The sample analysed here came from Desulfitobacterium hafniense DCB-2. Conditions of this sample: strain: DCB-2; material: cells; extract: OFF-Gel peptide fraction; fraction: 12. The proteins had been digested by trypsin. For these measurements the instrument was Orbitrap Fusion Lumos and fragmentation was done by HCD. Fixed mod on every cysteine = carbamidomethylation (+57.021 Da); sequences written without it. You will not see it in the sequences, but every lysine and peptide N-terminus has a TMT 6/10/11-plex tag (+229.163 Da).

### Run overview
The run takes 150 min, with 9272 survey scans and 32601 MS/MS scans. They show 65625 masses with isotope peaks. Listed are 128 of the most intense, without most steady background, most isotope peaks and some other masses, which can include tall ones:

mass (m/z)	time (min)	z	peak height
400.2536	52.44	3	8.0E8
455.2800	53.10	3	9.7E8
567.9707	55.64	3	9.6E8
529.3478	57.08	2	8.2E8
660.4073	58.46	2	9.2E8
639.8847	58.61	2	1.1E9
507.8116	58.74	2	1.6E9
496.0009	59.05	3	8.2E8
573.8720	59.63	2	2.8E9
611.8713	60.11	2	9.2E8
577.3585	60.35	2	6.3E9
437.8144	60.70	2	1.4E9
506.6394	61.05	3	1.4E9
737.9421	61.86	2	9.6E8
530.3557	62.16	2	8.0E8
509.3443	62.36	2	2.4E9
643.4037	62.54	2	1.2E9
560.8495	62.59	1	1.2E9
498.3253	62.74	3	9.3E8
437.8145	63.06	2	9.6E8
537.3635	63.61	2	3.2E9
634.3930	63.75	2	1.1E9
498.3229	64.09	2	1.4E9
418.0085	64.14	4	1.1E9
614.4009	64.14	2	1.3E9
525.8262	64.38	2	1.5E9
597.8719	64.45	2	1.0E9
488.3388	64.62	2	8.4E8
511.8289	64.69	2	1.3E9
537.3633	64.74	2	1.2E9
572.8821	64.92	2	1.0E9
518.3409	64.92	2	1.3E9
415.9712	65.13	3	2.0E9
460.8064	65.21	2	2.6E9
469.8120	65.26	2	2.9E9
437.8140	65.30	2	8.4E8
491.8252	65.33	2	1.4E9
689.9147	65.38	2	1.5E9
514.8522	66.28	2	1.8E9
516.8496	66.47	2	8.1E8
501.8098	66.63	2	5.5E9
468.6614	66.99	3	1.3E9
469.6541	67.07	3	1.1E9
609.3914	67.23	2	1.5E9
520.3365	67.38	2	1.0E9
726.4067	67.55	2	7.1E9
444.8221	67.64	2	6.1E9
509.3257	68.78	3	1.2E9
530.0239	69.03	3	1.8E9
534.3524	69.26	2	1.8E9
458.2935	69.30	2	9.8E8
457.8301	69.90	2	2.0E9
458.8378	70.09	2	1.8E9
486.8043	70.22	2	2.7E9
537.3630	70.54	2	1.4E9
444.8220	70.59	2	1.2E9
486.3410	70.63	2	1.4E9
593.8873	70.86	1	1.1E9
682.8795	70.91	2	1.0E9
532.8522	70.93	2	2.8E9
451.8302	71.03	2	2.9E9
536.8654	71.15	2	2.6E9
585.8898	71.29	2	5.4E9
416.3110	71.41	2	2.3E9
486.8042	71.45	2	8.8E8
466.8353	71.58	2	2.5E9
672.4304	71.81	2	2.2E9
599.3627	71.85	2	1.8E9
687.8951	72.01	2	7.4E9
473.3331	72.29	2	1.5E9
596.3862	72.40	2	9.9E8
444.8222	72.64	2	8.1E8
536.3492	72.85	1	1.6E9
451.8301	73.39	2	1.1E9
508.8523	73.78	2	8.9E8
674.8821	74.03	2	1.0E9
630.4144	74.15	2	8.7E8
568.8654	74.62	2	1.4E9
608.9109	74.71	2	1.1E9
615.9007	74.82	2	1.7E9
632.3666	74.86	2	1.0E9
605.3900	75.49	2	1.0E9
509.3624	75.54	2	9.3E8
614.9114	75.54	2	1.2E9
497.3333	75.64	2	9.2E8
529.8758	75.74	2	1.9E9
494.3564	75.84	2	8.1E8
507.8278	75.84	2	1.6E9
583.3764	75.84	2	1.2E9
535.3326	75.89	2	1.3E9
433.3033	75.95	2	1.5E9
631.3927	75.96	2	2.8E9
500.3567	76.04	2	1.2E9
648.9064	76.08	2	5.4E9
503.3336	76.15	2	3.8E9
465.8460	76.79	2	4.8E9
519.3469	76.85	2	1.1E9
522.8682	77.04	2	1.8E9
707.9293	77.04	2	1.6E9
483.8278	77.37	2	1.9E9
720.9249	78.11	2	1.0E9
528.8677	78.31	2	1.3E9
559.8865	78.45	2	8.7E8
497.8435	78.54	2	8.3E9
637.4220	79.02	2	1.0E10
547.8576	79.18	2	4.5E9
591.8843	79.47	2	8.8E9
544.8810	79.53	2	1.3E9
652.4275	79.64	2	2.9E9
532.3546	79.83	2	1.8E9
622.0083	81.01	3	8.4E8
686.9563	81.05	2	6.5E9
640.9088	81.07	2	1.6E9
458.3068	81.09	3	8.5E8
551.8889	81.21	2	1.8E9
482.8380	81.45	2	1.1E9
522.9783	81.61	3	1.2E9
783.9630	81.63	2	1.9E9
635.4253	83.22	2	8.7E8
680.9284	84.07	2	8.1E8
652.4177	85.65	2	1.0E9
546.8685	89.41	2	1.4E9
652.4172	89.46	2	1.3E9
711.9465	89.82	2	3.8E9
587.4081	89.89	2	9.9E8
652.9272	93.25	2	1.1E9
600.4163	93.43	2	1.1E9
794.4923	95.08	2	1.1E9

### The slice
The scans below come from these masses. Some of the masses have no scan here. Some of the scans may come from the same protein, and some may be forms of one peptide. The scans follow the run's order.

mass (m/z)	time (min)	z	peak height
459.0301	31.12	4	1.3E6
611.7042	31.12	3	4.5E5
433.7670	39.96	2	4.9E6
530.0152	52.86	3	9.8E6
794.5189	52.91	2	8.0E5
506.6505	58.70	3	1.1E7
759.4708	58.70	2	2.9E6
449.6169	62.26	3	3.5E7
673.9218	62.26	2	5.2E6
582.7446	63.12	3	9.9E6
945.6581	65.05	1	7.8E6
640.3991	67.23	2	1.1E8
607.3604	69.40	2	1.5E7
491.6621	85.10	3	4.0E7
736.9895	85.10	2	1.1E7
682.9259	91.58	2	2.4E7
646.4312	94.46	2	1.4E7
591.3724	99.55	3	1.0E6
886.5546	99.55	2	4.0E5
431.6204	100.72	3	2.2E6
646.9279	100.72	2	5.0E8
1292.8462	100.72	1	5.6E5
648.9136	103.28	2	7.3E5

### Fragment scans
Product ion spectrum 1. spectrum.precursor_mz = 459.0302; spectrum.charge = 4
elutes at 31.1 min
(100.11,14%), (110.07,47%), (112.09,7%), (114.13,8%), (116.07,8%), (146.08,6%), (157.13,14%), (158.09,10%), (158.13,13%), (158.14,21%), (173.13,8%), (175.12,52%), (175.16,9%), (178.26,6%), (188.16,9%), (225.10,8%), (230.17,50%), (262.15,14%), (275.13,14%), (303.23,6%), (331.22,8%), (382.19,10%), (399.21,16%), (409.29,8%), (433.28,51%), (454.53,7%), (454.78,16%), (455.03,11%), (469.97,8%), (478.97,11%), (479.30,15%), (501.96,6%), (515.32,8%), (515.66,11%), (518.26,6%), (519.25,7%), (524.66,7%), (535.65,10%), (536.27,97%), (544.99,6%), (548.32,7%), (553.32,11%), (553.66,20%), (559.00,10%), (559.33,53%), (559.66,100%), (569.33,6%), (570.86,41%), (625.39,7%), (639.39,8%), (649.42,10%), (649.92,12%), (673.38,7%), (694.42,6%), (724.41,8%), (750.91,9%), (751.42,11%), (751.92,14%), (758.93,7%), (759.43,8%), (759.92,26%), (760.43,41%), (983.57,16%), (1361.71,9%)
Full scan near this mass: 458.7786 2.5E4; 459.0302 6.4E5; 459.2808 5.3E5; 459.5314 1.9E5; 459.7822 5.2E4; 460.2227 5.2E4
Proposed peptide: THKKDHHSR
Estimated probability: 99%
Peak labels:
(100.11,14%) (?), (110.07,47%) (immonium H), (112.09,7%) (immonium R-NH3), (114.13,8%) (?), (116.07,8%) (?), (146.08,6%) (?), (157.13,14%) (?), (158.09,10%) (y1-NH3), (158.13,13%) (?), (158.14,21%) (?), (173.13,8%) (?), (175.12,52%) (y1), (175.16,9%) (?), (178.26,6%) (?), (188.16,9%) (?), (225.10,8%) (?), (230.17,50%) (whole tag), (262.15,14%) (y2), (275.13,14%) (?), (303.23,6%) (a1), (331.22,8%) (b1), (382.19,10%) (y3-NH3), (399.21,16%) (y3), (409.29,8%) (?), (433.28,51%) (b5^3), (454.53,7%) (parent-H2O^4), (454.78,16%) (parent-NH3^4), (455.03,11%) (parent-NH3^4 isotope), (469.97,8%) (?), (478.97,11%) (b6^3), (479.30,15%) (b6^3 isotope), (501.96,6%) (?), (515.32,8%) (?), (515.66,11%) (?), (518.26,6%) (y4-H2O), (519.25,7%) (y4-NH3), (524.66,7%) (b7^3), (535.65,10%) (?), (536.27,97%) (y4), (544.99,6%) (?), (548.32,7%) (?), (553.32,11%) (?), (553.66,20%) (?), (559.00,10%) (?), (559.33,53%) (?), (559.66,100%) (?), (569.33,6%) (?), (570.86,41%) (?), (625.39,7%) (?), (639.39,8%) (?), (649.42,10%) (b5^2), (649.92,12%) (b5^2 isotope), (673.38,7%) (?), (694.42,6%) (?), (724.41,8%) (?), (750.91,9%) (?), (751.42,11%) (?), (751.92,14%) (?), (758.93,7%) (?), (759.43,8%) (?), (759.92,26%) (?), (760.43,41%) (?), (983.57,16%) (?), (1361.71,9%) (?)

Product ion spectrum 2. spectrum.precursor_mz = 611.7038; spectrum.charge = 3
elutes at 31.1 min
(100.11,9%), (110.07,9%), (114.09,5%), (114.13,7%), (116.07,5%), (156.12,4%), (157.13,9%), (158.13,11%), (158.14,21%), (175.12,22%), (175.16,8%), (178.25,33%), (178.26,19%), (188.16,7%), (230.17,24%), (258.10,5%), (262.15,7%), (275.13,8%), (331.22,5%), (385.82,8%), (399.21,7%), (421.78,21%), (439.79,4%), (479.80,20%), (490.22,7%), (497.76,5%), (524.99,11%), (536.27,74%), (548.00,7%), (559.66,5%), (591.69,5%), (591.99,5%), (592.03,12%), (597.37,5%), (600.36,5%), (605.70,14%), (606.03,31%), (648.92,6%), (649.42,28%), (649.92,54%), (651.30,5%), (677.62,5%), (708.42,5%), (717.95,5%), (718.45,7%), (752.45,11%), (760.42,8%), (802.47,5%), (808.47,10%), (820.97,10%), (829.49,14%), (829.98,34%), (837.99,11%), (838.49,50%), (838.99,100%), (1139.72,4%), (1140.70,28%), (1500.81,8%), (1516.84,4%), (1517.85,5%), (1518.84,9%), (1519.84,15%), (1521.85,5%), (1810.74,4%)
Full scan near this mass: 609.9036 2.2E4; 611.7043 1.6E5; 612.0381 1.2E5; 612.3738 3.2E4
The same neutral mass as scan 1, at another charge and at about the same time. Shared peaks include scan 1's b1, b5^2, y1, y2, y3 and y4.
Proposed peptide: THKKDHHSR
Estimated probability: 99%
Peak labels:
(100.11,9%) (?), (110.07,9%) (immonium H), (114.09,5%) (?), (114.13,7%) (?), (116.07,5%) (?), (156.12,4%) (?), (157.13,9%) (?), (158.13,11%) (?), (158.14,21%) (?), (175.12,22%) (y1), (175.16,8%) (?), (178.25,33%) (?), (178.26,19%) (?), (188.16,7%) (?), (230.17,24%) (whole tag), (258.10,5%) (?), (262.15,7%) (y2), (275.13,8%) (?), (331.22,5%) (b1), (385.82,8%) (?), (399.21,7%) (y3), (421.78,21%) (?), (439.79,4%) (?), (479.80,20%) (?), (490.22,7%) (?), (497.76,5%) (?), (524.99,11%) (?), (536.27,74%) (y4), (548.00,7%) (?), (559.66,5%) (?), (591.69,5%) (?), (591.99,5%) (?), (592.03,12%) (?), (597.37,5%) (?), (600.36,5%) (?), (605.70,14%) (parent-H2O^3), (606.03,31%) (parent-NH3^3), (648.92,6%) (?), (649.42,28%) (b5^2), (649.92,54%) (?), (651.30,5%) (y5), (677.62,5%) (?), (708.42,5%) (?), (717.95,5%) (b6^2), (718.45,7%) (b6^2 isotope), (752.45,11%) (?), (760.42,8%) (?), (802.47,5%) (?), (808.47,10%) (?), (820.97,10%) (?), (829.49,14%) (?), (829.98,34%) (?), (837.99,11%) (?), (838.49,50%) (?), (838.99,100%) (?), (1139.72,4%) (?), (1140.70,28%) (?), (1500.81,8%) (?), (1516.84,4%) (?), (1517.85,5%) (?), (1518.84,9%) (?), (1519.84,15%) (?), (1521.85,5%) (?), (1810.74,4%) (?)

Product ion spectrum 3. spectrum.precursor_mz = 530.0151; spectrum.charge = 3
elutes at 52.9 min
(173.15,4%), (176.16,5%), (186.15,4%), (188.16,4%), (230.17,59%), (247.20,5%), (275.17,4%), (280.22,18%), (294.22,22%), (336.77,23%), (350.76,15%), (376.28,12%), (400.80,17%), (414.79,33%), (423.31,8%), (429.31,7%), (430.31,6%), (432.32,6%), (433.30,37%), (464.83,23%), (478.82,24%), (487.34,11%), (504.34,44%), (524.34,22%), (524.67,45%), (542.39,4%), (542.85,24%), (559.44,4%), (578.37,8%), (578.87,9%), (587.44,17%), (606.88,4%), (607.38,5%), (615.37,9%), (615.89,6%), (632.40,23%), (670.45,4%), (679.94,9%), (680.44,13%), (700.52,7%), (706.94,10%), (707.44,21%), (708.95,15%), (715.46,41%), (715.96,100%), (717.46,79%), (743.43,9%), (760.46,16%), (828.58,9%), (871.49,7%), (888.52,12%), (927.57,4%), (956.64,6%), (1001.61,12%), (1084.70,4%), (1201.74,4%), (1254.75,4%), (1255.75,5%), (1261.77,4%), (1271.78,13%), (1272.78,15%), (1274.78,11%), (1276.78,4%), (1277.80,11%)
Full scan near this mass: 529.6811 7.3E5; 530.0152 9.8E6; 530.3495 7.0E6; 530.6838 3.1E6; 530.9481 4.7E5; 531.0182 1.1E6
Proposed peptide: KIQQQAGK
Estimated probability: 99%
Peak labels:
(173.15,4%) (?), (176.16,5%) (?), (186.15,4%) (?), (188.16,4%) (?), (230.17,59%) (whole tag), (247.20,5%) (?), (275.17,4%) (?), (280.22,18%) (?), (294.22,22%) (b1^2), (336.77,23%) (?), (350.76,15%) (b2^2), (376.28,12%) (y1), (400.80,17%) (?), (414.79,33%) (b3^2), (423.31,8%) (?), (429.31,7%) (?), (430.31,6%) (?), (432.32,6%) (?), (433.30,37%) (y2), (464.83,23%) (?), (478.82,24%) (b4^2), (487.34,11%) (?), (504.34,44%) (y3), (524.34,22%) (parent-NH3^3), (524.67,45%) (?), (542.39,4%) (?), (542.85,24%) (b5^2), (559.44,4%) (a1), (578.37,8%) (b6^2), (578.87,9%) (b6^2 isotope), (587.44,17%) (b1), (606.88,4%) (b7^2), (607.38,5%) (b7^2 isotope), (615.37,9%) (y4-NH3), (615.89,6%) (?), (632.40,23%) (y4), (670.45,4%) (?), (679.94,9%) (?), (680.44,13%) (?), (700.52,7%) (b2), (706.94,10%) (?), (707.44,21%) (?), (708.95,15%) (?), (715.46,41%) (?), (715.96,100%) (?), (717.46,79%) (?), (743.43,9%) (y5-NH3), (760.46,16%) (y5), (828.58,9%) (b3), (871.49,7%) (y6-NH3), (888.52,12%) (y6), (927.57,4%) (?), (956.64,6%) (b4), (1001.61,12%) (y7), (1084.70,4%) (b5), (1201.74,4%) (?), (1254.75,4%) (?), (1255.75,5%) (?), (1261.77,4%) (?), (1271.78,13%) (?), (1272.78,15%) (?), (1274.78,11%) (?), (1276.78,4%) (?), (1277.80,11%) (?)

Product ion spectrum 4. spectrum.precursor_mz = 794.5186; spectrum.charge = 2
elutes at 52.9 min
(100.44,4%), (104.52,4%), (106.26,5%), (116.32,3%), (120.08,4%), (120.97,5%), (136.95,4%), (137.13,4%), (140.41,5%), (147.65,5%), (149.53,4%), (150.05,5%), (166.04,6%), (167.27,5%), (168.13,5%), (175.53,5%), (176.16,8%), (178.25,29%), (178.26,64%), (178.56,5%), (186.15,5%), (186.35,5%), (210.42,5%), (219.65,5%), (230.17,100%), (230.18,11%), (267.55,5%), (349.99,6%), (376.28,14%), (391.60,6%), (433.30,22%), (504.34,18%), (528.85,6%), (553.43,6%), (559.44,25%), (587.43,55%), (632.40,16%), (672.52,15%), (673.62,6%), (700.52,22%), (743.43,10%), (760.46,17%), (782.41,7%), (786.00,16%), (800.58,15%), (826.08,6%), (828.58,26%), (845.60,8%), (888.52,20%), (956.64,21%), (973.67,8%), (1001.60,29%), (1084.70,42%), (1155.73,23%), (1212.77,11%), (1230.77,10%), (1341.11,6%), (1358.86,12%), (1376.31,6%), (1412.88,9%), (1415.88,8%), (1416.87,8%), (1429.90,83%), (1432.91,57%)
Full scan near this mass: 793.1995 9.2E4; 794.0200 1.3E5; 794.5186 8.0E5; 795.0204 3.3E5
Same neutral mass as scan 3, at another charge and at about the same time. The peaks in common include scan 3's b5, y1, y2, y3, y4, y5, y6 and y7.
Proposed peptide: KIQQQAGK
Estimated probability: 99%
Peak labels:
(100.44,4%) (?), (104.52,4%) (?), (106.26,5%) (?), (116.32,3%) (?), (120.08,4%) (?), (120.97,5%) (?), (136.95,4%) (?), (137.13,4%) (?), (140.41,5%) (?), (147.65,5%) (?), (149.53,4%) (?), (150.05,5%) (?), (166.04,6%) (?), (167.27,5%) (?), (168.13,5%) (?), (175.53,5%) (?), (176.16,8%) (?), (178.25,29%) (?), (178.26,64%) (?), (178.56,5%) (?), (186.15,5%) (?), (186.35,5%) (?), (210.42,5%) (?), (219.65,5%) (?), (230.17,100%) (whole tag), (230.18,11%) (?), (267.55,5%) (?), (349.99,6%) (?), (376.28,14%) (y1), (391.60,6%) (?), (433.30,22%) (y2), (504.34,18%) (y3), (528.85,6%) (?), (553.43,6%) (?), (559.44,25%) (a1), (587.43,55%) (b1), (632.40,16%) (y4), (672.52,15%) (a2), (673.62,6%) (?), (700.52,22%) (b2), (743.43,10%) (y5-NH3), (760.46,17%) (y5), (782.41,7%) (?), (786.00,16%) (parent-NH3^2), (800.58,15%) (a3), (826.08,6%) (?), (828.58,26%) (b3), (845.60,8%) (?), (888.52,20%) (y6), (956.64,21%) (b4), (973.67,8%) (?), (1001.60,29%) (y7), (1084.70,42%) (b5), (1155.73,23%) (b6), (1212.77,11%) (b7), (1230.77,10%) (?), (1341.11,6%) (?), (1358.86,12%) (?), (1376.31,6%) (?), (1412.88,9%) (?), (1415.88,8%) (?), (1416.87,8%) (?), (1429.90,83%) (?), (1432.91,57%) (?)

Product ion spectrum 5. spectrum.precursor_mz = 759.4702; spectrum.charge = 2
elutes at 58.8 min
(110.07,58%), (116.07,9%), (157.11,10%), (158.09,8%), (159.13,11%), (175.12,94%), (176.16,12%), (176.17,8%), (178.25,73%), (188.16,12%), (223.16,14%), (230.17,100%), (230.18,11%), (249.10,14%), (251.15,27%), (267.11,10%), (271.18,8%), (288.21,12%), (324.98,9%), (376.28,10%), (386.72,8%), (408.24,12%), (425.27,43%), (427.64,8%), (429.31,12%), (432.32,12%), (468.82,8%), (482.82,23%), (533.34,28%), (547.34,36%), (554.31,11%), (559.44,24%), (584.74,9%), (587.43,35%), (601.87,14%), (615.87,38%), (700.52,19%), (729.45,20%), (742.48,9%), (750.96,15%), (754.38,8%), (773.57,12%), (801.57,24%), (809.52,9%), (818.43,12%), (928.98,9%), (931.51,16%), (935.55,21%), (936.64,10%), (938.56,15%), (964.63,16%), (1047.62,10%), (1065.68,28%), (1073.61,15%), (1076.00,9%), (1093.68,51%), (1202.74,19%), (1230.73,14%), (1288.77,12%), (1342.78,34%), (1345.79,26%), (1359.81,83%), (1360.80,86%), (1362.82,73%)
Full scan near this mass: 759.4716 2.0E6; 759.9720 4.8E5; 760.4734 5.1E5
Proposed peptide: KLTYEHLR
Estimated probability: 99%
Peak labels:
(110.07,58%) (immonium H), (116.07,9%) (?), (157.11,10%) (y1-H2O), (158.09,8%) (y1-NH3), (159.13,11%) (?), (175.12,94%) (y1), (176.16,12%) (?), (176.17,8%) (?), (178.25,73%) (?), (188.16,12%) (?), (223.16,14%) (?), (230.17,100%) (whole tag), (230.18,11%) (?), (249.10,14%) (?), (251.15,27%) (?), (267.11,10%) (?), (271.18,8%) (y2-NH3), (288.21,12%) (y2), (324.98,9%) (?), (376.28,10%) (?), (386.72,8%) (?), (408.24,12%) (y3-NH3), (425.27,43%) (y3), (427.64,8%) (?), (429.31,12%) (?), (432.32,12%) (?), (468.82,8%) (?), (482.82,23%) (b4^2), (533.34,28%) (?), (547.34,36%) (b5^2), (554.31,11%) (y4), (559.44,24%) (a1), (584.74,9%) (?), (587.43,35%) (b1), (601.87,14%) (?), (615.87,38%) (b6^2), (700.52,19%) (b2), (729.45,20%) (?), (742.48,9%) (?), (750.96,15%) (parent-NH3^2), (754.38,8%) (?), (773.57,12%) (a3), (801.57,24%) (b3), (809.52,9%) (?), (818.43,12%) (y6), (928.98,9%) (?), (931.51,16%) (y7), (935.55,21%) (?), (936.64,10%) (a4), (938.56,15%) (?), (964.63,16%) (b4), (1047.62,10%) (?), (1065.68,28%) (a5), (1073.61,15%) (?), (1076.00,9%) (?), (1093.68,51%) (b5), (1202.74,19%) (a6), (1230.73,14%) (b6), (1288.77,12%) (?), (1342.78,34%) (?), (1345.79,26%) (?), (1359.81,83%) (?), (1360.80,86%) (?), (1362.82,73%) (?)

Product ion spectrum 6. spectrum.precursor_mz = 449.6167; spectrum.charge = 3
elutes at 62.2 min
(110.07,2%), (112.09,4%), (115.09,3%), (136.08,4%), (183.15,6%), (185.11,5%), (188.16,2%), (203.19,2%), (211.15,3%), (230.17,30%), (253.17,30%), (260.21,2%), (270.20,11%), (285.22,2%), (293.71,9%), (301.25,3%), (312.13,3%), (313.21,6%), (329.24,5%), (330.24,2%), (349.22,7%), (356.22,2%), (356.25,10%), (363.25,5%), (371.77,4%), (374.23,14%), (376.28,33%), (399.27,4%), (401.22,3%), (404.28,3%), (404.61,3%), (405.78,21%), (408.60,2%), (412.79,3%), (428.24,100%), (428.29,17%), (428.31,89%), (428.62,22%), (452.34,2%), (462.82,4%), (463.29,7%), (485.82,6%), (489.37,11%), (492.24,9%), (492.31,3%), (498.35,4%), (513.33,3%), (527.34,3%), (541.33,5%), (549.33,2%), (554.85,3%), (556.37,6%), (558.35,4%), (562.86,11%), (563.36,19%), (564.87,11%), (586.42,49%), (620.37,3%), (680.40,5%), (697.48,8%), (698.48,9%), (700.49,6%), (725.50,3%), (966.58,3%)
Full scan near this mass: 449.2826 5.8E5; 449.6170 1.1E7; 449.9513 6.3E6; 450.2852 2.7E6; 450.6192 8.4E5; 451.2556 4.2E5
Proposed peptide: M[+15.9949]DIRPIK
Estimated probability: 99%
Peak labels:
(110.07,2%) (?), (112.09,4%) (immonium R-NH3), (115.09,3%) (?), (136.08,4%) (?), (183.15,6%) (?), (185.11,5%) (?), (188.16,2%) (?), (203.19,2%) (?), (211.15,3%) (?), (230.17,30%) (whole tag), (253.17,30%) (?), (260.21,2%) (?), (270.20,11%) (?), (285.22,2%) (?), (293.71,9%) (y3^2), (301.25,3%) (?), (312.13,3%) (?), (313.21,6%) (?), (329.24,5%) (?), (330.24,2%) (?), (349.22,7%) (a1), (356.22,2%) (?), (356.25,10%) (?), (363.25,5%) (y4-NH3^2), (371.77,4%) (y4^2), (374.23,14%) (?), (376.28,33%) (y1), (399.27,4%) (?), (401.22,3%) (?), (404.28,3%) (?), (404.61,3%) (?), (405.78,21%) (?), (408.60,2%) (?), (412.79,3%) (?), (428.24,100%) (b2-CH4SO), (428.29,17%) (parent-CH4SO^3), (428.31,89%) (y5^2), (428.62,22%) (parent-CH4SO^3 isotope), (452.34,2%) (?), (462.82,4%) (?), (463.29,7%) (?), (485.82,6%) (y6^2), (489.37,11%) (y2), (492.24,9%) (b2), (492.31,3%) (?), (498.35,4%) (?), (513.33,3%) (?), (527.34,3%) (?), (541.33,5%) (b3-CH4SO), (549.33,2%) (?), (554.85,3%) (?), (556.37,6%) (?), (558.35,4%) (?), (562.86,11%) (?), (563.36,19%) (?), (564.87,11%) (?), (586.42,49%) (y3), (620.37,3%) (?), (680.40,5%) (?), (697.48,8%) (?), (698.48,9%) (?), (700.49,6%) (?), (725.50,3%) (y4-NH3), (966.58,3%) (?)

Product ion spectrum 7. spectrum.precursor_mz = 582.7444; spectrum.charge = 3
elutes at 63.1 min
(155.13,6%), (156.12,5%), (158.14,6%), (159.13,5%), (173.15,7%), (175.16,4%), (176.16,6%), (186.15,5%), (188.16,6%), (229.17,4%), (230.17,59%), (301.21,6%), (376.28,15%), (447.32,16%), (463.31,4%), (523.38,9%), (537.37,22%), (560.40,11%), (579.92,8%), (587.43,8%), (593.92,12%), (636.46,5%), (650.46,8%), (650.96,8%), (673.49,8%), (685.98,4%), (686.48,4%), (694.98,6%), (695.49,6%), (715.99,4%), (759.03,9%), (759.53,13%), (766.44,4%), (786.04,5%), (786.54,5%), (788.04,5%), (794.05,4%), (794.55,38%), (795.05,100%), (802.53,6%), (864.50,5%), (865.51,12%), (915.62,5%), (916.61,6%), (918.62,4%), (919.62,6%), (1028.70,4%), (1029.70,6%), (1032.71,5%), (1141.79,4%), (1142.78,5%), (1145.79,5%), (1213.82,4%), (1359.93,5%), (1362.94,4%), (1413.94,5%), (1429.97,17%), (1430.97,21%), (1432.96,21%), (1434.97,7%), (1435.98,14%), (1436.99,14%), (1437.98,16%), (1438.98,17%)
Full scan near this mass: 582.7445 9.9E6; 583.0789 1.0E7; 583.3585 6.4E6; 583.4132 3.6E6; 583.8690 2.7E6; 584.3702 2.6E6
Proposed peptide: KKEIIAK
Estimated probability: 99%
Peak labels:
(155.13,6%) (?), (156.12,5%) (?), (158.14,6%) (?), (159.13,5%) (?), (173.15,7%) (?), (175.16,4%) (?), (176.16,6%) (?), (186.15,5%) (?), (188.16,6%) (?), (229.17,4%) (?), (230.17,59%) (whole tag), (301.21,6%) (?), (376.28,15%) (y1), (447.32,16%) (y2), (463.31,4%) (?), (523.38,9%) (?), (537.37,22%) (b3^2), (560.40,11%) (y3), (579.92,8%) (?), (587.43,8%) (b1), (593.92,12%) (b4^2), (636.46,5%) (?), (650.46,8%) (b5^2), (650.96,8%) (b5^2 isotope), (673.49,8%) (y4), (685.98,4%) (b6^2), (686.48,4%) (b6^2 isotope), (694.98,6%) (?), (695.49,6%) (?), (715.99,4%) (?), (759.03,9%) (?), (759.53,13%) (?), (766.44,4%) (?), (786.04,5%) (?), (786.54,5%) (?), (788.04,5%) (?), (794.05,4%) (?), (794.55,38%) (?), (795.05,100%) (?), (802.53,6%) (y5), (864.50,5%) (?), (865.51,12%) (?), (915.62,5%) (?), (916.61,6%) (?), (918.62,4%) (?), (919.62,6%) (?), (1028.70,4%) (?), (1029.70,6%) (?), (1032.71,5%) (?), (1141.79,4%) (y6-H2O), (1142.78,5%) (y6-H2O isotope), (1145.79,5%) (?), (1213.82,4%) (?), (1359.93,5%) (?), (1362.94,4%) (?), (1413.94,5%) (?), (1429.97,17%) (?), (1430.97,21%) (?), (1432.96,21%) (?), (1434.97,7%) (?), (1435.98,14%) (?), (1436.99,14%) (?), (1437.98,16%) (?), (1438.98,17%) (?)

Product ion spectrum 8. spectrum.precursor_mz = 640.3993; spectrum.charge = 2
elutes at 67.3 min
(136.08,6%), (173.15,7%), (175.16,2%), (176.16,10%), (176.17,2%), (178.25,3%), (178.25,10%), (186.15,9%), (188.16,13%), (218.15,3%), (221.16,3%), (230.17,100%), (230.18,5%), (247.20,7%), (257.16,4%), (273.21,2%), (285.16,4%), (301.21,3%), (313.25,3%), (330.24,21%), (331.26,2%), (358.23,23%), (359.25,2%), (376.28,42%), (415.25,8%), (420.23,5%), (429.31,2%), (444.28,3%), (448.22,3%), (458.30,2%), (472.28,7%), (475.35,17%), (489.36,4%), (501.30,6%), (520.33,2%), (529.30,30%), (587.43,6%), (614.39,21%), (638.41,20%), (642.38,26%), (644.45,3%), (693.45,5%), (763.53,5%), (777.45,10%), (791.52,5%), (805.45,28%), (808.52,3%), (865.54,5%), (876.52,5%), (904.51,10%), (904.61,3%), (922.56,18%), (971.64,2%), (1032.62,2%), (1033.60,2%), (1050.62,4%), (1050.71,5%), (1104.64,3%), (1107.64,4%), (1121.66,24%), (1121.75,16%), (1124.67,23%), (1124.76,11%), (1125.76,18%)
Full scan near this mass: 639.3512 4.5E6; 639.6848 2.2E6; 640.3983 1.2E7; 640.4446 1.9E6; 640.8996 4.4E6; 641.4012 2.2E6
Proposed peptide: QGGGIYVK
Estimated probability: 99%
Peak labels:
(136.08,6%) (immonium Y), (173.15,7%) (?), (175.16,2%) (?), (176.16,10%) (?), (176.17,2%) (?), (178.25,3%) (?), (178.25,10%) (?), (186.15,9%) (?), (188.16,13%) (?), (218.15,3%) (?), (221.16,3%) (?), (230.17,100%) (whole tag), (230.18,5%) (?), (247.20,7%) (?), (257.16,4%) (?), (273.21,2%) (?), (285.16,4%) (internal-GGGI), (301.21,3%) (?), (313.25,3%) (?), (330.24,21%) (a1), (331.26,2%) (?), (358.23,23%) (b1), (359.25,2%) (y1-NH3), (376.28,42%) (y1), (415.25,8%) (b2), (420.23,5%) (?), (429.31,2%) (?), (444.28,3%) (a3), (448.22,3%) (?), (458.30,2%) (?), (472.28,7%) (b3), (475.35,17%) (y2), (489.36,4%) (?), (501.30,6%) (a4), (520.33,2%) (?), (529.30,30%) (b4), (587.43,6%) (?), (614.39,21%) (a5), (638.41,20%) (y3), (642.38,26%) (b5), (644.45,3%) (?), (693.45,5%) (?), (763.53,5%) (?), (777.45,10%) (a6), (791.52,5%) (?), (805.45,28%) (b6), (808.52,3%) (y5), (865.54,5%) (y6), (876.52,5%) (a7), (904.51,10%) (b7), (904.61,3%) (?), (922.56,18%) (y7), (971.64,2%) (?), (1032.62,2%) (?), (1033.60,2%) (?), (1050.62,4%) (?), (1050.71,5%) (?), (1104.64,3%) (?), (1107.64,4%) (?), (1121.66,24%) (?), (1121.75,16%) (?), (1124.67,23%) (?), (1124.76,11%) (?), (1125.76,18%) (?)

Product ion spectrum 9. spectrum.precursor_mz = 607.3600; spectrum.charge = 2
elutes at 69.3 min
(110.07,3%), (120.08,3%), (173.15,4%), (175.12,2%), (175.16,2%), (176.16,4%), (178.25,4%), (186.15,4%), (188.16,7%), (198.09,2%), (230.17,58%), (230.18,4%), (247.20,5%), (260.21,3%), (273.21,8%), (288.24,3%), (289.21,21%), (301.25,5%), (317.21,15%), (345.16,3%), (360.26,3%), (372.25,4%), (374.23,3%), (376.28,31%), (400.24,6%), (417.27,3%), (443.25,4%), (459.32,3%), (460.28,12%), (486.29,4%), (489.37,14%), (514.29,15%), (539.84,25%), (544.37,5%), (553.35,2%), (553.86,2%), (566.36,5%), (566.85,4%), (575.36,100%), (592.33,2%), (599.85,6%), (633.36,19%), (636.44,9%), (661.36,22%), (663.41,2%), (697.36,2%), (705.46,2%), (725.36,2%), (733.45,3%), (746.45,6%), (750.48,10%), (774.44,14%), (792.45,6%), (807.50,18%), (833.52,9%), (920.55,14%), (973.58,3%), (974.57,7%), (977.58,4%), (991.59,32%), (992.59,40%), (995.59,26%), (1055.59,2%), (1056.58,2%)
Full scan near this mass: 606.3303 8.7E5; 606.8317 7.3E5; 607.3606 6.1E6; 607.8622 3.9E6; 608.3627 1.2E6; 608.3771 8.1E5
Proposed peptide: unidentified

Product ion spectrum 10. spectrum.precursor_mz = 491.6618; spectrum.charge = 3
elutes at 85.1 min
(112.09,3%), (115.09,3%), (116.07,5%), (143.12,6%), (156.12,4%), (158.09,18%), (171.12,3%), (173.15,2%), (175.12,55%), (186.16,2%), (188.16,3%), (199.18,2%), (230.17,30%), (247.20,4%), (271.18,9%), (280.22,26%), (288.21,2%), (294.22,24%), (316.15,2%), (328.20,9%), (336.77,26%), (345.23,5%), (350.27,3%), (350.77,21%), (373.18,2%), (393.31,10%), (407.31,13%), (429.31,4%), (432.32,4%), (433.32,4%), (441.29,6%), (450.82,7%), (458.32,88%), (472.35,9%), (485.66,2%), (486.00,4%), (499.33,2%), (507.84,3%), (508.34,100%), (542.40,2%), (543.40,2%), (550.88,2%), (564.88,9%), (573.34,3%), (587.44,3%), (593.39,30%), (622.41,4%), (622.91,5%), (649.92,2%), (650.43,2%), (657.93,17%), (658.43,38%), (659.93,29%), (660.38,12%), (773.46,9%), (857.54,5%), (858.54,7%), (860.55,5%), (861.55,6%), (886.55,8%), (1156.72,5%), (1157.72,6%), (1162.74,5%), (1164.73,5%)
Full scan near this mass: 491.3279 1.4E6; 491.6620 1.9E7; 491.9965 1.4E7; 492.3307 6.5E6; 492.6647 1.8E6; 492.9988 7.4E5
Proposed peptide: KIISDLGLR
Estimated probability: 99%
Peak labels:
(112.09,3%) (immonium R-NH3), (115.09,3%) (?), (116.07,5%) (?), (143.12,6%) (internal-LG-CO), (156.12,4%) (?), (158.09,18%) (y1-NH3), (171.12,3%) (internal-LG), (173.15,2%) (?), (175.12,55%) (y1), (186.16,2%) (?), (188.16,3%) (?), (199.18,2%) (?), (230.17,30%) (whole tag), (247.20,4%) (?), (271.18,9%) (y2-NH3), (280.22,26%) (?), (288.21,2%) (y2), (294.22,24%) (b1^2), (316.15,2%) (internal-ISD), (328.20,9%) (y3-NH3), (336.77,26%) (?), (345.23,5%) (y3), (350.27,3%) (?), (350.77,21%) (b2^2), (373.18,2%) (internal-SDLG), (393.31,10%) (?), (407.31,13%) (b3^2), (429.31,4%) (?), (432.32,4%) (?), (433.32,4%) (?), (441.29,6%) (y4-NH3), (450.82,7%) (b4^2), (458.32,88%) (y4), (472.35,9%) (?), (485.66,2%) (parent-H2O^3), (486.00,4%) (parent-H2O^3 isotope), (499.33,2%) (b5-H2O^2), (507.84,3%) (?), (508.34,100%) (b5^2), (542.40,2%) (?), (543.40,2%) (?), (550.88,2%) (?), (564.88,9%) (b6^2), (573.34,3%) (y5), (587.44,3%) (b1), (593.39,30%) (b7^2), (622.41,4%) (?), (622.91,5%) (?), (649.92,2%) (?), (650.43,2%) (?), (657.93,17%) (?), (658.43,38%) (?), (659.93,29%) (?), (660.38,12%) (y6), (773.46,9%) (y7), (857.54,5%) (?), (858.54,7%) (?), (860.55,5%) (?), (861.55,6%) (?), (886.55,8%) (y8), (1156.72,5%) (?), (1157.72,6%) (?), (1162.74,5%) (?), (1164.73,5%) (?)

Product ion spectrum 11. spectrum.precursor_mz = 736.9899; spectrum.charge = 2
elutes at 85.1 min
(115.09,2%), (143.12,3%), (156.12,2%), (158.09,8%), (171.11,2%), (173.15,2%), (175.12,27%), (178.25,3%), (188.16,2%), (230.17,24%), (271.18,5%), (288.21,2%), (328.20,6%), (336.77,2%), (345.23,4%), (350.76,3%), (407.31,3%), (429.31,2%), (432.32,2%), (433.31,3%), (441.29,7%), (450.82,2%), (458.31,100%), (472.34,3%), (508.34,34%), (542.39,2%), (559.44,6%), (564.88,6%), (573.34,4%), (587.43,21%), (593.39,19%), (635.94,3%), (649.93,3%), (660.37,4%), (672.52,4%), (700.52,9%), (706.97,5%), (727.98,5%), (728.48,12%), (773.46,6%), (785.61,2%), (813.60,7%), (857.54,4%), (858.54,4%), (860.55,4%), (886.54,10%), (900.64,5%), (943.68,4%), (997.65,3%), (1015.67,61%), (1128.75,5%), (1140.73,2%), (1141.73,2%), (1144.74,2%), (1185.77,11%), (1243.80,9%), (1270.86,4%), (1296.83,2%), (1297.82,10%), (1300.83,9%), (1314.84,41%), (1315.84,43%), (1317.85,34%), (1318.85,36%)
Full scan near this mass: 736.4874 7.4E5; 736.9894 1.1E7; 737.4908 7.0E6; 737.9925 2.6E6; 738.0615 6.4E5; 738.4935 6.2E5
Same neutral mass as scan 10, in a different charge state and at about the same time. The peaks in common include scan 10's y1, y2, y3, y4, y5, y6, y7 and y8.
Proposed peptide: KIISDLGLR
Estimated probability: 99%
Peak labels:
(115.09,2%) (?), (143.12,3%) (internal-LG-CO), (156.12,2%) (?), (158.09,8%) (y1-NH3), (171.11,2%) (internal-LG), (173.15,2%) (?), (175.12,27%) (y1), (178.25,3%) (?), (188.16,2%) (?), (230.17,24%) (whole tag), (271.18,5%) (y2-NH3), (288.21,2%) (y2), (328.20,6%) (y3-NH3), (336.77,2%) (?), (345.23,4%) (y3), (350.76,3%) (?), (407.31,3%) (?), (429.31,2%) (?), (432.32,2%) (?), (433.31,3%) (?), (441.29,7%) (y4-NH3), (450.82,2%) (b4^2), (458.31,100%) (y4), (472.34,3%) (?), (508.34,34%) (b5^2), (542.39,2%) (?), (559.44,6%) (a1), (564.88,6%) (b6^2), (573.34,4%) (y5), (587.43,21%) (b1), (593.39,19%) (b7^2), (635.94,3%) (?), (649.93,3%) (b8^2), (660.37,4%) (y6), (672.52,4%) (a2), (700.52,9%) (b2), (706.97,5%) (?), (727.98,5%) (parent-H2O^2), (728.48,12%) (parent-NH3^2), (773.46,6%) (y7), (785.61,2%) (a3), (813.60,7%) (b3), (857.54,4%) (?), (858.54,4%) (?), (860.55,4%) (?), (886.54,10%) (y8), (900.64,5%) (b4), (943.68,4%) (?), (997.65,3%) (b5-H2O), (1015.67,61%) (b5), (1128.75,5%) (b6), (1140.73,2%) (?), (1141.73,2%) (?), (1144.74,2%) (?), (1185.77,11%) (b7), (1243.80,9%) (?), (1270.86,4%) (?), (1296.83,2%) (?), (1297.82,10%) (?), (1300.83,9%) (?), (1314.84,41%) (?), (1315.84,43%) (?), (1317.85,34%) (?), (1318.85,36%) (?)

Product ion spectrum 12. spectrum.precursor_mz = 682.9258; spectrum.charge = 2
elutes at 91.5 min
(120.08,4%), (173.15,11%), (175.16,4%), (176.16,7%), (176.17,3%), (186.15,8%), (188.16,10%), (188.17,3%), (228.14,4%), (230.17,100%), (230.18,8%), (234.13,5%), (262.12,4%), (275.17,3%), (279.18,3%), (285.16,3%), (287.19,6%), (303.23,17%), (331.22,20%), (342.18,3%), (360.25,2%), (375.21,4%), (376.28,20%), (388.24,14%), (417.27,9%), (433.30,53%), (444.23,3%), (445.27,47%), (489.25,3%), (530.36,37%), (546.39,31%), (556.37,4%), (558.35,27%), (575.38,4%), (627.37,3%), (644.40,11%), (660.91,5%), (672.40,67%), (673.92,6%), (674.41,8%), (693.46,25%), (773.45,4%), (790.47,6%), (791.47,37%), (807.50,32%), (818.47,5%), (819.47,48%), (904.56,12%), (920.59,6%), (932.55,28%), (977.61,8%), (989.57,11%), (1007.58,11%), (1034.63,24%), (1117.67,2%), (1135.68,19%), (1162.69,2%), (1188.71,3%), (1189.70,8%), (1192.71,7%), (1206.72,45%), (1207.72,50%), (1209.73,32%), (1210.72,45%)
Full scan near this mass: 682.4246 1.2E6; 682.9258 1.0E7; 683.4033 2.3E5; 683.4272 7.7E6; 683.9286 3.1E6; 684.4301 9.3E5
Proposed peptide: TGGINFLGK
Estimated probability: 99%
Peak labels:
(120.08,4%) (immonium F), (173.15,11%) (?), (175.16,4%) (?), (176.16,7%) (?), (176.17,3%) (?), (186.15,8%) (?), (188.16,10%) (?), (188.17,3%) (?), (228.14,4%) (internal-IN), (230.17,100%) (whole tag), (230.18,8%) (?), (234.13,5%) (internal-NF-CO), (262.12,4%) (internal-NF), (275.17,3%) (?), (279.18,3%) (?), (285.16,3%) (internal-GIN), (287.19,6%) (?), (303.23,17%) (a1), (331.22,20%) (b1), (342.18,3%) (internal-GGIN), (360.25,2%) (a2), (375.21,4%) (internal-INF), (376.28,20%) (y1), (388.24,14%) (b2), (417.27,9%) (a3), (433.30,53%) (y2), (444.23,3%) (?), (445.27,47%) (b3), (489.25,3%) (?), (530.36,37%) (a4), (546.39,31%) (y3), (556.37,4%) (?), (558.35,27%) (b4), (575.38,4%) (?), (627.37,3%) (?), (644.40,11%) (a5), (660.91,5%) (?), (672.40,67%) (b5), (673.92,6%) (parent-H2O^2), (674.41,8%) (parent-NH3^2), (693.46,25%) (y4), (773.45,4%) (?), (790.47,6%) (y5-NH3), (791.47,37%) (a6), (807.50,32%) (y5), (818.47,5%) (?), (819.47,48%) (b6), (904.56,12%) (a7), (920.59,6%) (y6), (932.55,28%) (b7), (977.61,8%) (y7), (989.57,11%) (b8), (1007.58,11%) (?), (1034.63,24%) (y8), (1117.67,2%) (?), (1135.68,19%) (?), (1162.69,2%) (?), (1188.71,3%) (?), (1189.70,8%) (?), (1192.71,7%) (?), (1206.72,45%) (?), (1207.72,50%) (?), (1209.73,32%) (?), (1210.72,45%) (?)

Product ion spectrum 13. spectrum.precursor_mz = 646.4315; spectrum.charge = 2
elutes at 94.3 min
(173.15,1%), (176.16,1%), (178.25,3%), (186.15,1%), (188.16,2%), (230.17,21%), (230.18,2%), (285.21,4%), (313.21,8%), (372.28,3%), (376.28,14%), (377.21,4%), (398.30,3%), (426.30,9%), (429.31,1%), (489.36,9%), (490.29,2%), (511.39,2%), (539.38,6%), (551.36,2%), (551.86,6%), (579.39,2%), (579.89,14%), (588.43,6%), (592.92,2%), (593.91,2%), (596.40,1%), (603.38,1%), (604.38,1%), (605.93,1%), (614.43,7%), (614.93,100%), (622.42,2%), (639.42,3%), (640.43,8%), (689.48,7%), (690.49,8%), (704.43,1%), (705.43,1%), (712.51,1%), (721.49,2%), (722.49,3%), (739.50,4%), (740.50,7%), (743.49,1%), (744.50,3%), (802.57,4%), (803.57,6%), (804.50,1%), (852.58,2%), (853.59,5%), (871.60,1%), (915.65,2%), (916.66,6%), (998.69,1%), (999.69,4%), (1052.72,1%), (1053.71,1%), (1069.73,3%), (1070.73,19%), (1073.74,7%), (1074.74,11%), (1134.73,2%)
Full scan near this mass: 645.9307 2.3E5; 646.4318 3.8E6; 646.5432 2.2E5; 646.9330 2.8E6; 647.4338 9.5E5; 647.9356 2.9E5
Proposed peptide: M[+15.9949]LLTVIK
Estimated probability: 90%
Peak labels:
(173.15,1%) (?), (176.16,1%) (?), (178.25,3%) (?), (186.15,1%) (?), (188.16,2%) (?), (230.17,21%) (whole tag), (230.18,2%) (?), (285.21,4%) (?), (313.21,8%) (?), (372.28,3%) (?), (376.28,14%) (y1), (377.21,4%) (b1), (398.30,3%) (?), (426.30,9%) (b2-CH4SO), (429.31,1%) (?), (489.36,9%) (y2), (490.29,2%) (b2), (511.39,2%) (?), (539.38,6%) (b3-CH4SO), (551.36,2%) (?), (551.86,6%) (?), (579.39,2%) (?), (579.89,14%) (?), (588.43,6%) (y3), (592.92,2%) (?), (593.91,2%) (?), (596.40,1%) (?), (603.38,1%) (b3), (604.38,1%) (?), (605.93,1%) (?), (614.43,7%) (parent-CH4SO^2), (614.93,100%) (?), (622.42,2%) (?), (639.42,3%) (?), (640.43,8%) (b4-CH4SO), (689.48,7%) (y4), (690.49,8%) (?), (704.43,1%) (b4), (705.43,1%) (?), (712.51,1%) (?), (721.49,2%) (?), (722.49,3%) (?), (739.50,4%) (b5-CH4SO), (740.50,7%) (?), (743.49,1%) (?), (744.50,3%) (?), (802.57,4%) (y5), (803.57,6%) (?), (804.50,1%) (?), (852.58,2%) (b6-CH4SO), (853.59,5%) (?), (871.60,1%) (?), (915.65,2%) (y6), (916.66,6%) (?), (998.69,1%) (?), (999.69,4%) (?), (1052.72,1%) (?), (1053.71,1%) (?), (1069.73,3%) (?), (1070.73,19%) (?), (1073.74,7%) (?), (1074.74,11%) (?), (1134.73,2%) (?)

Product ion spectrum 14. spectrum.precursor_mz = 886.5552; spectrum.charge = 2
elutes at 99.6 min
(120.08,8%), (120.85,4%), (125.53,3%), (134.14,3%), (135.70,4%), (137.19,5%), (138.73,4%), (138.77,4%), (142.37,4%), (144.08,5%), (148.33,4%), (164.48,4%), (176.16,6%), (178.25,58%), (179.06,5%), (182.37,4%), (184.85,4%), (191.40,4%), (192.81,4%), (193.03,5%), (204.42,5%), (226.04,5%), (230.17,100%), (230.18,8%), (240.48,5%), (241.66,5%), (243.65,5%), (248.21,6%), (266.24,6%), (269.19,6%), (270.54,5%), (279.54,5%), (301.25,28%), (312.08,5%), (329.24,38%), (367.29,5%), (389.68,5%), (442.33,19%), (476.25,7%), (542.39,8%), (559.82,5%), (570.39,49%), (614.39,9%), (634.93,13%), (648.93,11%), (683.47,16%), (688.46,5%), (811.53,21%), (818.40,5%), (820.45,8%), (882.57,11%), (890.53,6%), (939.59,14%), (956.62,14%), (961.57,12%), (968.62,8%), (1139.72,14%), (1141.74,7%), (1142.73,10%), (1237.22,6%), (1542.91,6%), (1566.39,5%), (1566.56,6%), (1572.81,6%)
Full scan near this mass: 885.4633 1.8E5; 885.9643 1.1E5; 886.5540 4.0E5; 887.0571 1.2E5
Proposed peptide: VIQIQAGKPVNF
Estimated probability: 99%
Peak labels:
(120.08,8%) (immonium F), (120.85,4%) (?), (125.53,3%) (?), (134.14,3%) (?), (135.70,4%) (?), (137.19,5%) (?), (138.73,4%) (?), (138.77,4%) (?), (142.37,4%) (?), (144.08,5%) (?), (148.33,4%) (?), (164.48,4%) (?), (176.16,6%) (?), (178.25,58%) (?), (179.06,5%) (?), (182.37,4%) (?), (184.85,4%) (?), (191.40,4%) (?), (192.81,4%) (?), (193.03,5%) (?), (204.42,5%) (?), (226.04,5%) (?), (230.17,100%) (whole tag), (230.18,8%) (?), (240.48,5%) (?), (241.66,5%) (?), (243.65,5%) (?), (248.21,6%) (?), (266.24,6%) (?), (269.19,6%) (?), (270.54,5%) (?), (279.54,5%) (?), (301.25,28%) (a1), (312.08,5%) (?), (329.24,38%) (b1), (367.29,5%) (?), (389.68,5%) (?), (442.33,19%) (b2), (476.25,7%) (y4), (542.39,8%) (a3), (559.82,5%) (?), (570.39,49%) (b3), (614.39,9%) (internal-QAGK), (634.93,13%) (?), (648.93,11%) (b8^2), (683.47,16%) (b4), (688.46,5%) (?), (811.53,21%) (b5), (818.40,5%) (?), (820.45,8%) (?), (882.57,11%) (b6), (890.53,6%) (y6), (939.59,14%) (b7), (956.62,14%) (?), (961.57,12%) (y7), (968.62,8%) (?), (1139.72,14%) (?), (1141.74,7%) (?), (1142.73,10%) (?), (1237.22,6%) (?), (1542.91,6%) (?), (1566.39,5%) (?), (1566.56,6%) (?), (1572.81,6%) (?)

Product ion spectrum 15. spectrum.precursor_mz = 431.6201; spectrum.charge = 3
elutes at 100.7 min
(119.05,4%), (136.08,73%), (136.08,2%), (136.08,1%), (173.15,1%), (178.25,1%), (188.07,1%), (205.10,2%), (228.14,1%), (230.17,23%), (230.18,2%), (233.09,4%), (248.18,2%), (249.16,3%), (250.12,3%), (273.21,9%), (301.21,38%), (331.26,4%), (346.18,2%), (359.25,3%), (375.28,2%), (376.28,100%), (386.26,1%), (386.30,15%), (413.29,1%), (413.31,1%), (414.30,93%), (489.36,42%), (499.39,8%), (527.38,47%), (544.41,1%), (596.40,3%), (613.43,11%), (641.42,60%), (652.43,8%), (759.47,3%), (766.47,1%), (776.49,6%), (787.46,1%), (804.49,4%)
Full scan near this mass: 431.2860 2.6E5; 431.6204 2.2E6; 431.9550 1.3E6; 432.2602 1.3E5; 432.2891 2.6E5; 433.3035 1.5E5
Proposed peptide: ALLNYLK
Estimated probability: 99%
Peak labels:
(119.05,4%) (?), (136.08,73%) (immonium Y), (136.08,2%) (?), (136.08,1%) (?), (173.15,1%) (?), (178.25,1%) (?), (188.07,1%) (?), (205.10,2%) (?), (228.14,1%) (internal-LN), (230.17,23%) (whole tag), (230.18,2%) (?), (233.09,4%) (?), (248.18,2%) (?), (249.16,3%) (?), (250.12,3%) (?), (273.21,9%) (a1), (301.21,38%) (b1), (331.26,4%) (?), (346.18,2%) (?), (359.25,3%) (y1-NH3), (375.28,2%) (?), (376.28,100%) (y1), (386.26,1%) (?), (386.30,15%) (a2), (413.29,1%) (?), (413.31,1%) (?), (414.30,93%) (b2), (489.36,42%) (y2), (499.39,8%) (a3), (527.38,47%) (b3), (544.41,1%) (?), (596.40,3%) (?), (613.43,11%) (a4), (641.42,60%) (b4), (652.43,8%) (y3), (759.47,3%) (?), (766.47,1%) (y4), (776.49,6%) (a5), (787.46,1%) (b5-NH3), (804.49,4%) (b5)

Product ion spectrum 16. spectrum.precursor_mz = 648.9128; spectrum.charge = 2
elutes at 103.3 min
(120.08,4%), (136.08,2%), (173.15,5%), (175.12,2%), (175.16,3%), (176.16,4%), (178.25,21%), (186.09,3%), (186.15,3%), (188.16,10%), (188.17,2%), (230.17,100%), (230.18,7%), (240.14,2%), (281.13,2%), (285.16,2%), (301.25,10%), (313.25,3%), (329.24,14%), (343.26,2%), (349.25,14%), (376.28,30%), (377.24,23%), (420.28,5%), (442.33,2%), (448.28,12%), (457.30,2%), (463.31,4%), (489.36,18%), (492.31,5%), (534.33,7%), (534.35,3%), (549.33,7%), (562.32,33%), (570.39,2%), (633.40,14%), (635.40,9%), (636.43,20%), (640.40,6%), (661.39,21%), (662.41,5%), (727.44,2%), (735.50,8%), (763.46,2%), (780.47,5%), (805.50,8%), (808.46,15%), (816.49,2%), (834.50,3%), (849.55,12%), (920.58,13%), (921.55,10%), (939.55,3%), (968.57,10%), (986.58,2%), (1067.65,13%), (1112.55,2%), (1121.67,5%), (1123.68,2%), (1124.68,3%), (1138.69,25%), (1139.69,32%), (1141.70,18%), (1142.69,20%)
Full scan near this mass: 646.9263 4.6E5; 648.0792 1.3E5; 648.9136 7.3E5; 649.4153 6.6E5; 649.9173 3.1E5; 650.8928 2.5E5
Proposed peptide: FANVFLK
Estimated probability: 99%
Peak labels:
(120.08,4%) (immonium F), (136.08,2%) (?), (173.15,5%) (?), (175.12,2%) (?), (175.16,3%) (?), (176.16,4%) (?), (178.25,21%) (?), (186.09,3%) (?), (186.15,3%) (?), (188.16,10%) (?), (188.17,2%) (?), (230.17,100%) (whole tag), (230.18,7%) (?), (240.14,2%) (?), (281.13,2%) (?), (285.16,2%) (internal-ANV), (301.25,10%) (?), (313.25,3%) (?), (329.24,14%) (?), (343.26,2%) (?), (349.25,14%) (a1), (376.28,30%) (y1), (377.24,23%) (b1), (420.28,5%) (a2), (442.33,2%) (?), (448.28,12%) (b2), (457.30,2%) (?), (463.31,4%) (?), (489.36,18%) (y2), (492.31,5%) (?), (534.33,7%) (a3), (534.35,3%) (?), (549.33,7%) (?), (562.32,33%) (b3), (570.39,2%) (?), (633.40,14%) (a4), (635.40,9%) (?), (636.43,20%) (y3), (640.40,6%) (parent-NH3^2), (661.39,21%) (b4), (662.41,5%) (?), (727.44,2%) (?), (735.50,8%) (y4), (763.46,2%) (?), (780.47,5%) (a5), (805.50,8%) (?), (808.46,15%) (b5), (816.49,2%) (?), (834.50,3%) (?), (849.55,12%) (y5), (920.58,13%) (y6), (921.55,10%) (b6), (939.55,3%) (?), (968.57,10%) (?), (986.58,2%) (?), (1067.65,13%) (?), (1112.55,2%) (?), (1121.67,5%) (?), (1123.68,2%) (?), (1124.68,3%) (?), (1138.69,25%) (?), (1139.69,32%) (?), (1141.70,18%) (?), (1142.69,20%) (?)
Looks chimeric with: VYGLTASK, charge 2, m/z 648.91; its peaks: y2 463.31, b2 492.31, y3 534.35, b3 549.33, y4 635.40, b4 662.41, b5 763.46, y6 805.50, b6 834.50, y7 968.57

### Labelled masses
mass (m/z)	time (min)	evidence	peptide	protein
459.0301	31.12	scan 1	THKKDHHSR	rpsO
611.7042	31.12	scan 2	THKKDHHSR	rpsO
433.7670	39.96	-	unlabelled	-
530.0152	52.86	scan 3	KIQQQAGK	CoA-substrate-specific enzyme activase (B8FSD8)
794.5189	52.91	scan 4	KIQQQAGK	CoA-substrate-specific enzyme activase (B8FSD8)
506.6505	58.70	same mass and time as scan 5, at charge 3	KLTYEHLR	GntR domain protein (B8FWM2)
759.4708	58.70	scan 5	KLTYEHLR	GntR domain protein (B8FWM2)
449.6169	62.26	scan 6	M[+15.9949]DIRPIK	GntR domain protein (B8FWM2)
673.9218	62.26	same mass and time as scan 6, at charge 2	M[+15.9949]DIRPIK	GntR domain protein (B8FWM2)
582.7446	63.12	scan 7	KKEIIAK	rpsO
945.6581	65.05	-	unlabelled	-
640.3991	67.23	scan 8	QGGGIYVK	GntR domain protein (B8FWM2)
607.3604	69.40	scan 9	unlabelled	-
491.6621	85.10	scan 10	KIISDLGLR	rpsO
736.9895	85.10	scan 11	KIISDLGLR	rpsO
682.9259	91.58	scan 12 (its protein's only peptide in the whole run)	TGGINFLGK	ABC transporter related (B8G0I0) (rests on one peptide)
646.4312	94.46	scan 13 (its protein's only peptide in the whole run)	M[+15.9949]LLTVIK	Cupin 2 conserved barrel domain protein (B8FZW4) (rests on one peptide)
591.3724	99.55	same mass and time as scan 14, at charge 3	VIQIQAGKPVNF	CoA-substrate-specific enzyme activase (B8FSD8)
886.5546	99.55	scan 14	VIQIQAGKPVNF	CoA-substrate-specific enzyme activase (B8FSD8)
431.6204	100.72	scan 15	ALLNYLK	rpsO
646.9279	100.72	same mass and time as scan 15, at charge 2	ALLNYLK	rpsO
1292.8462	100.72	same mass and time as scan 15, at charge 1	ALLNYLK	rpsO
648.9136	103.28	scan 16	FANVFLK	ABC transporter EcsB (B8FUB1)

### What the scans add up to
- Scans 1, 2, 7, 10, 11 and 15: 4 peptides of Small ribosomal subunit protein uS15 (rpsO, Q24UJ1). These scans cover residues 7-13, 44-52, 64-70 and 79-87 of its 88 residues.
- Scans 3, 4 and 14: 2 peptides of CoA-substrate-specific enzyme activase (Dhaf_3911, B8FSD8). These scans cover residues 108-119 and 195-202 of its 264 residues.
- Scans 5, 6 and 8: 3 peptides of GntR domain protein (Dhaf_4519, B8FWM2). These scans cover residues 1-7, 68-75 and 219-226 of its 240 residues.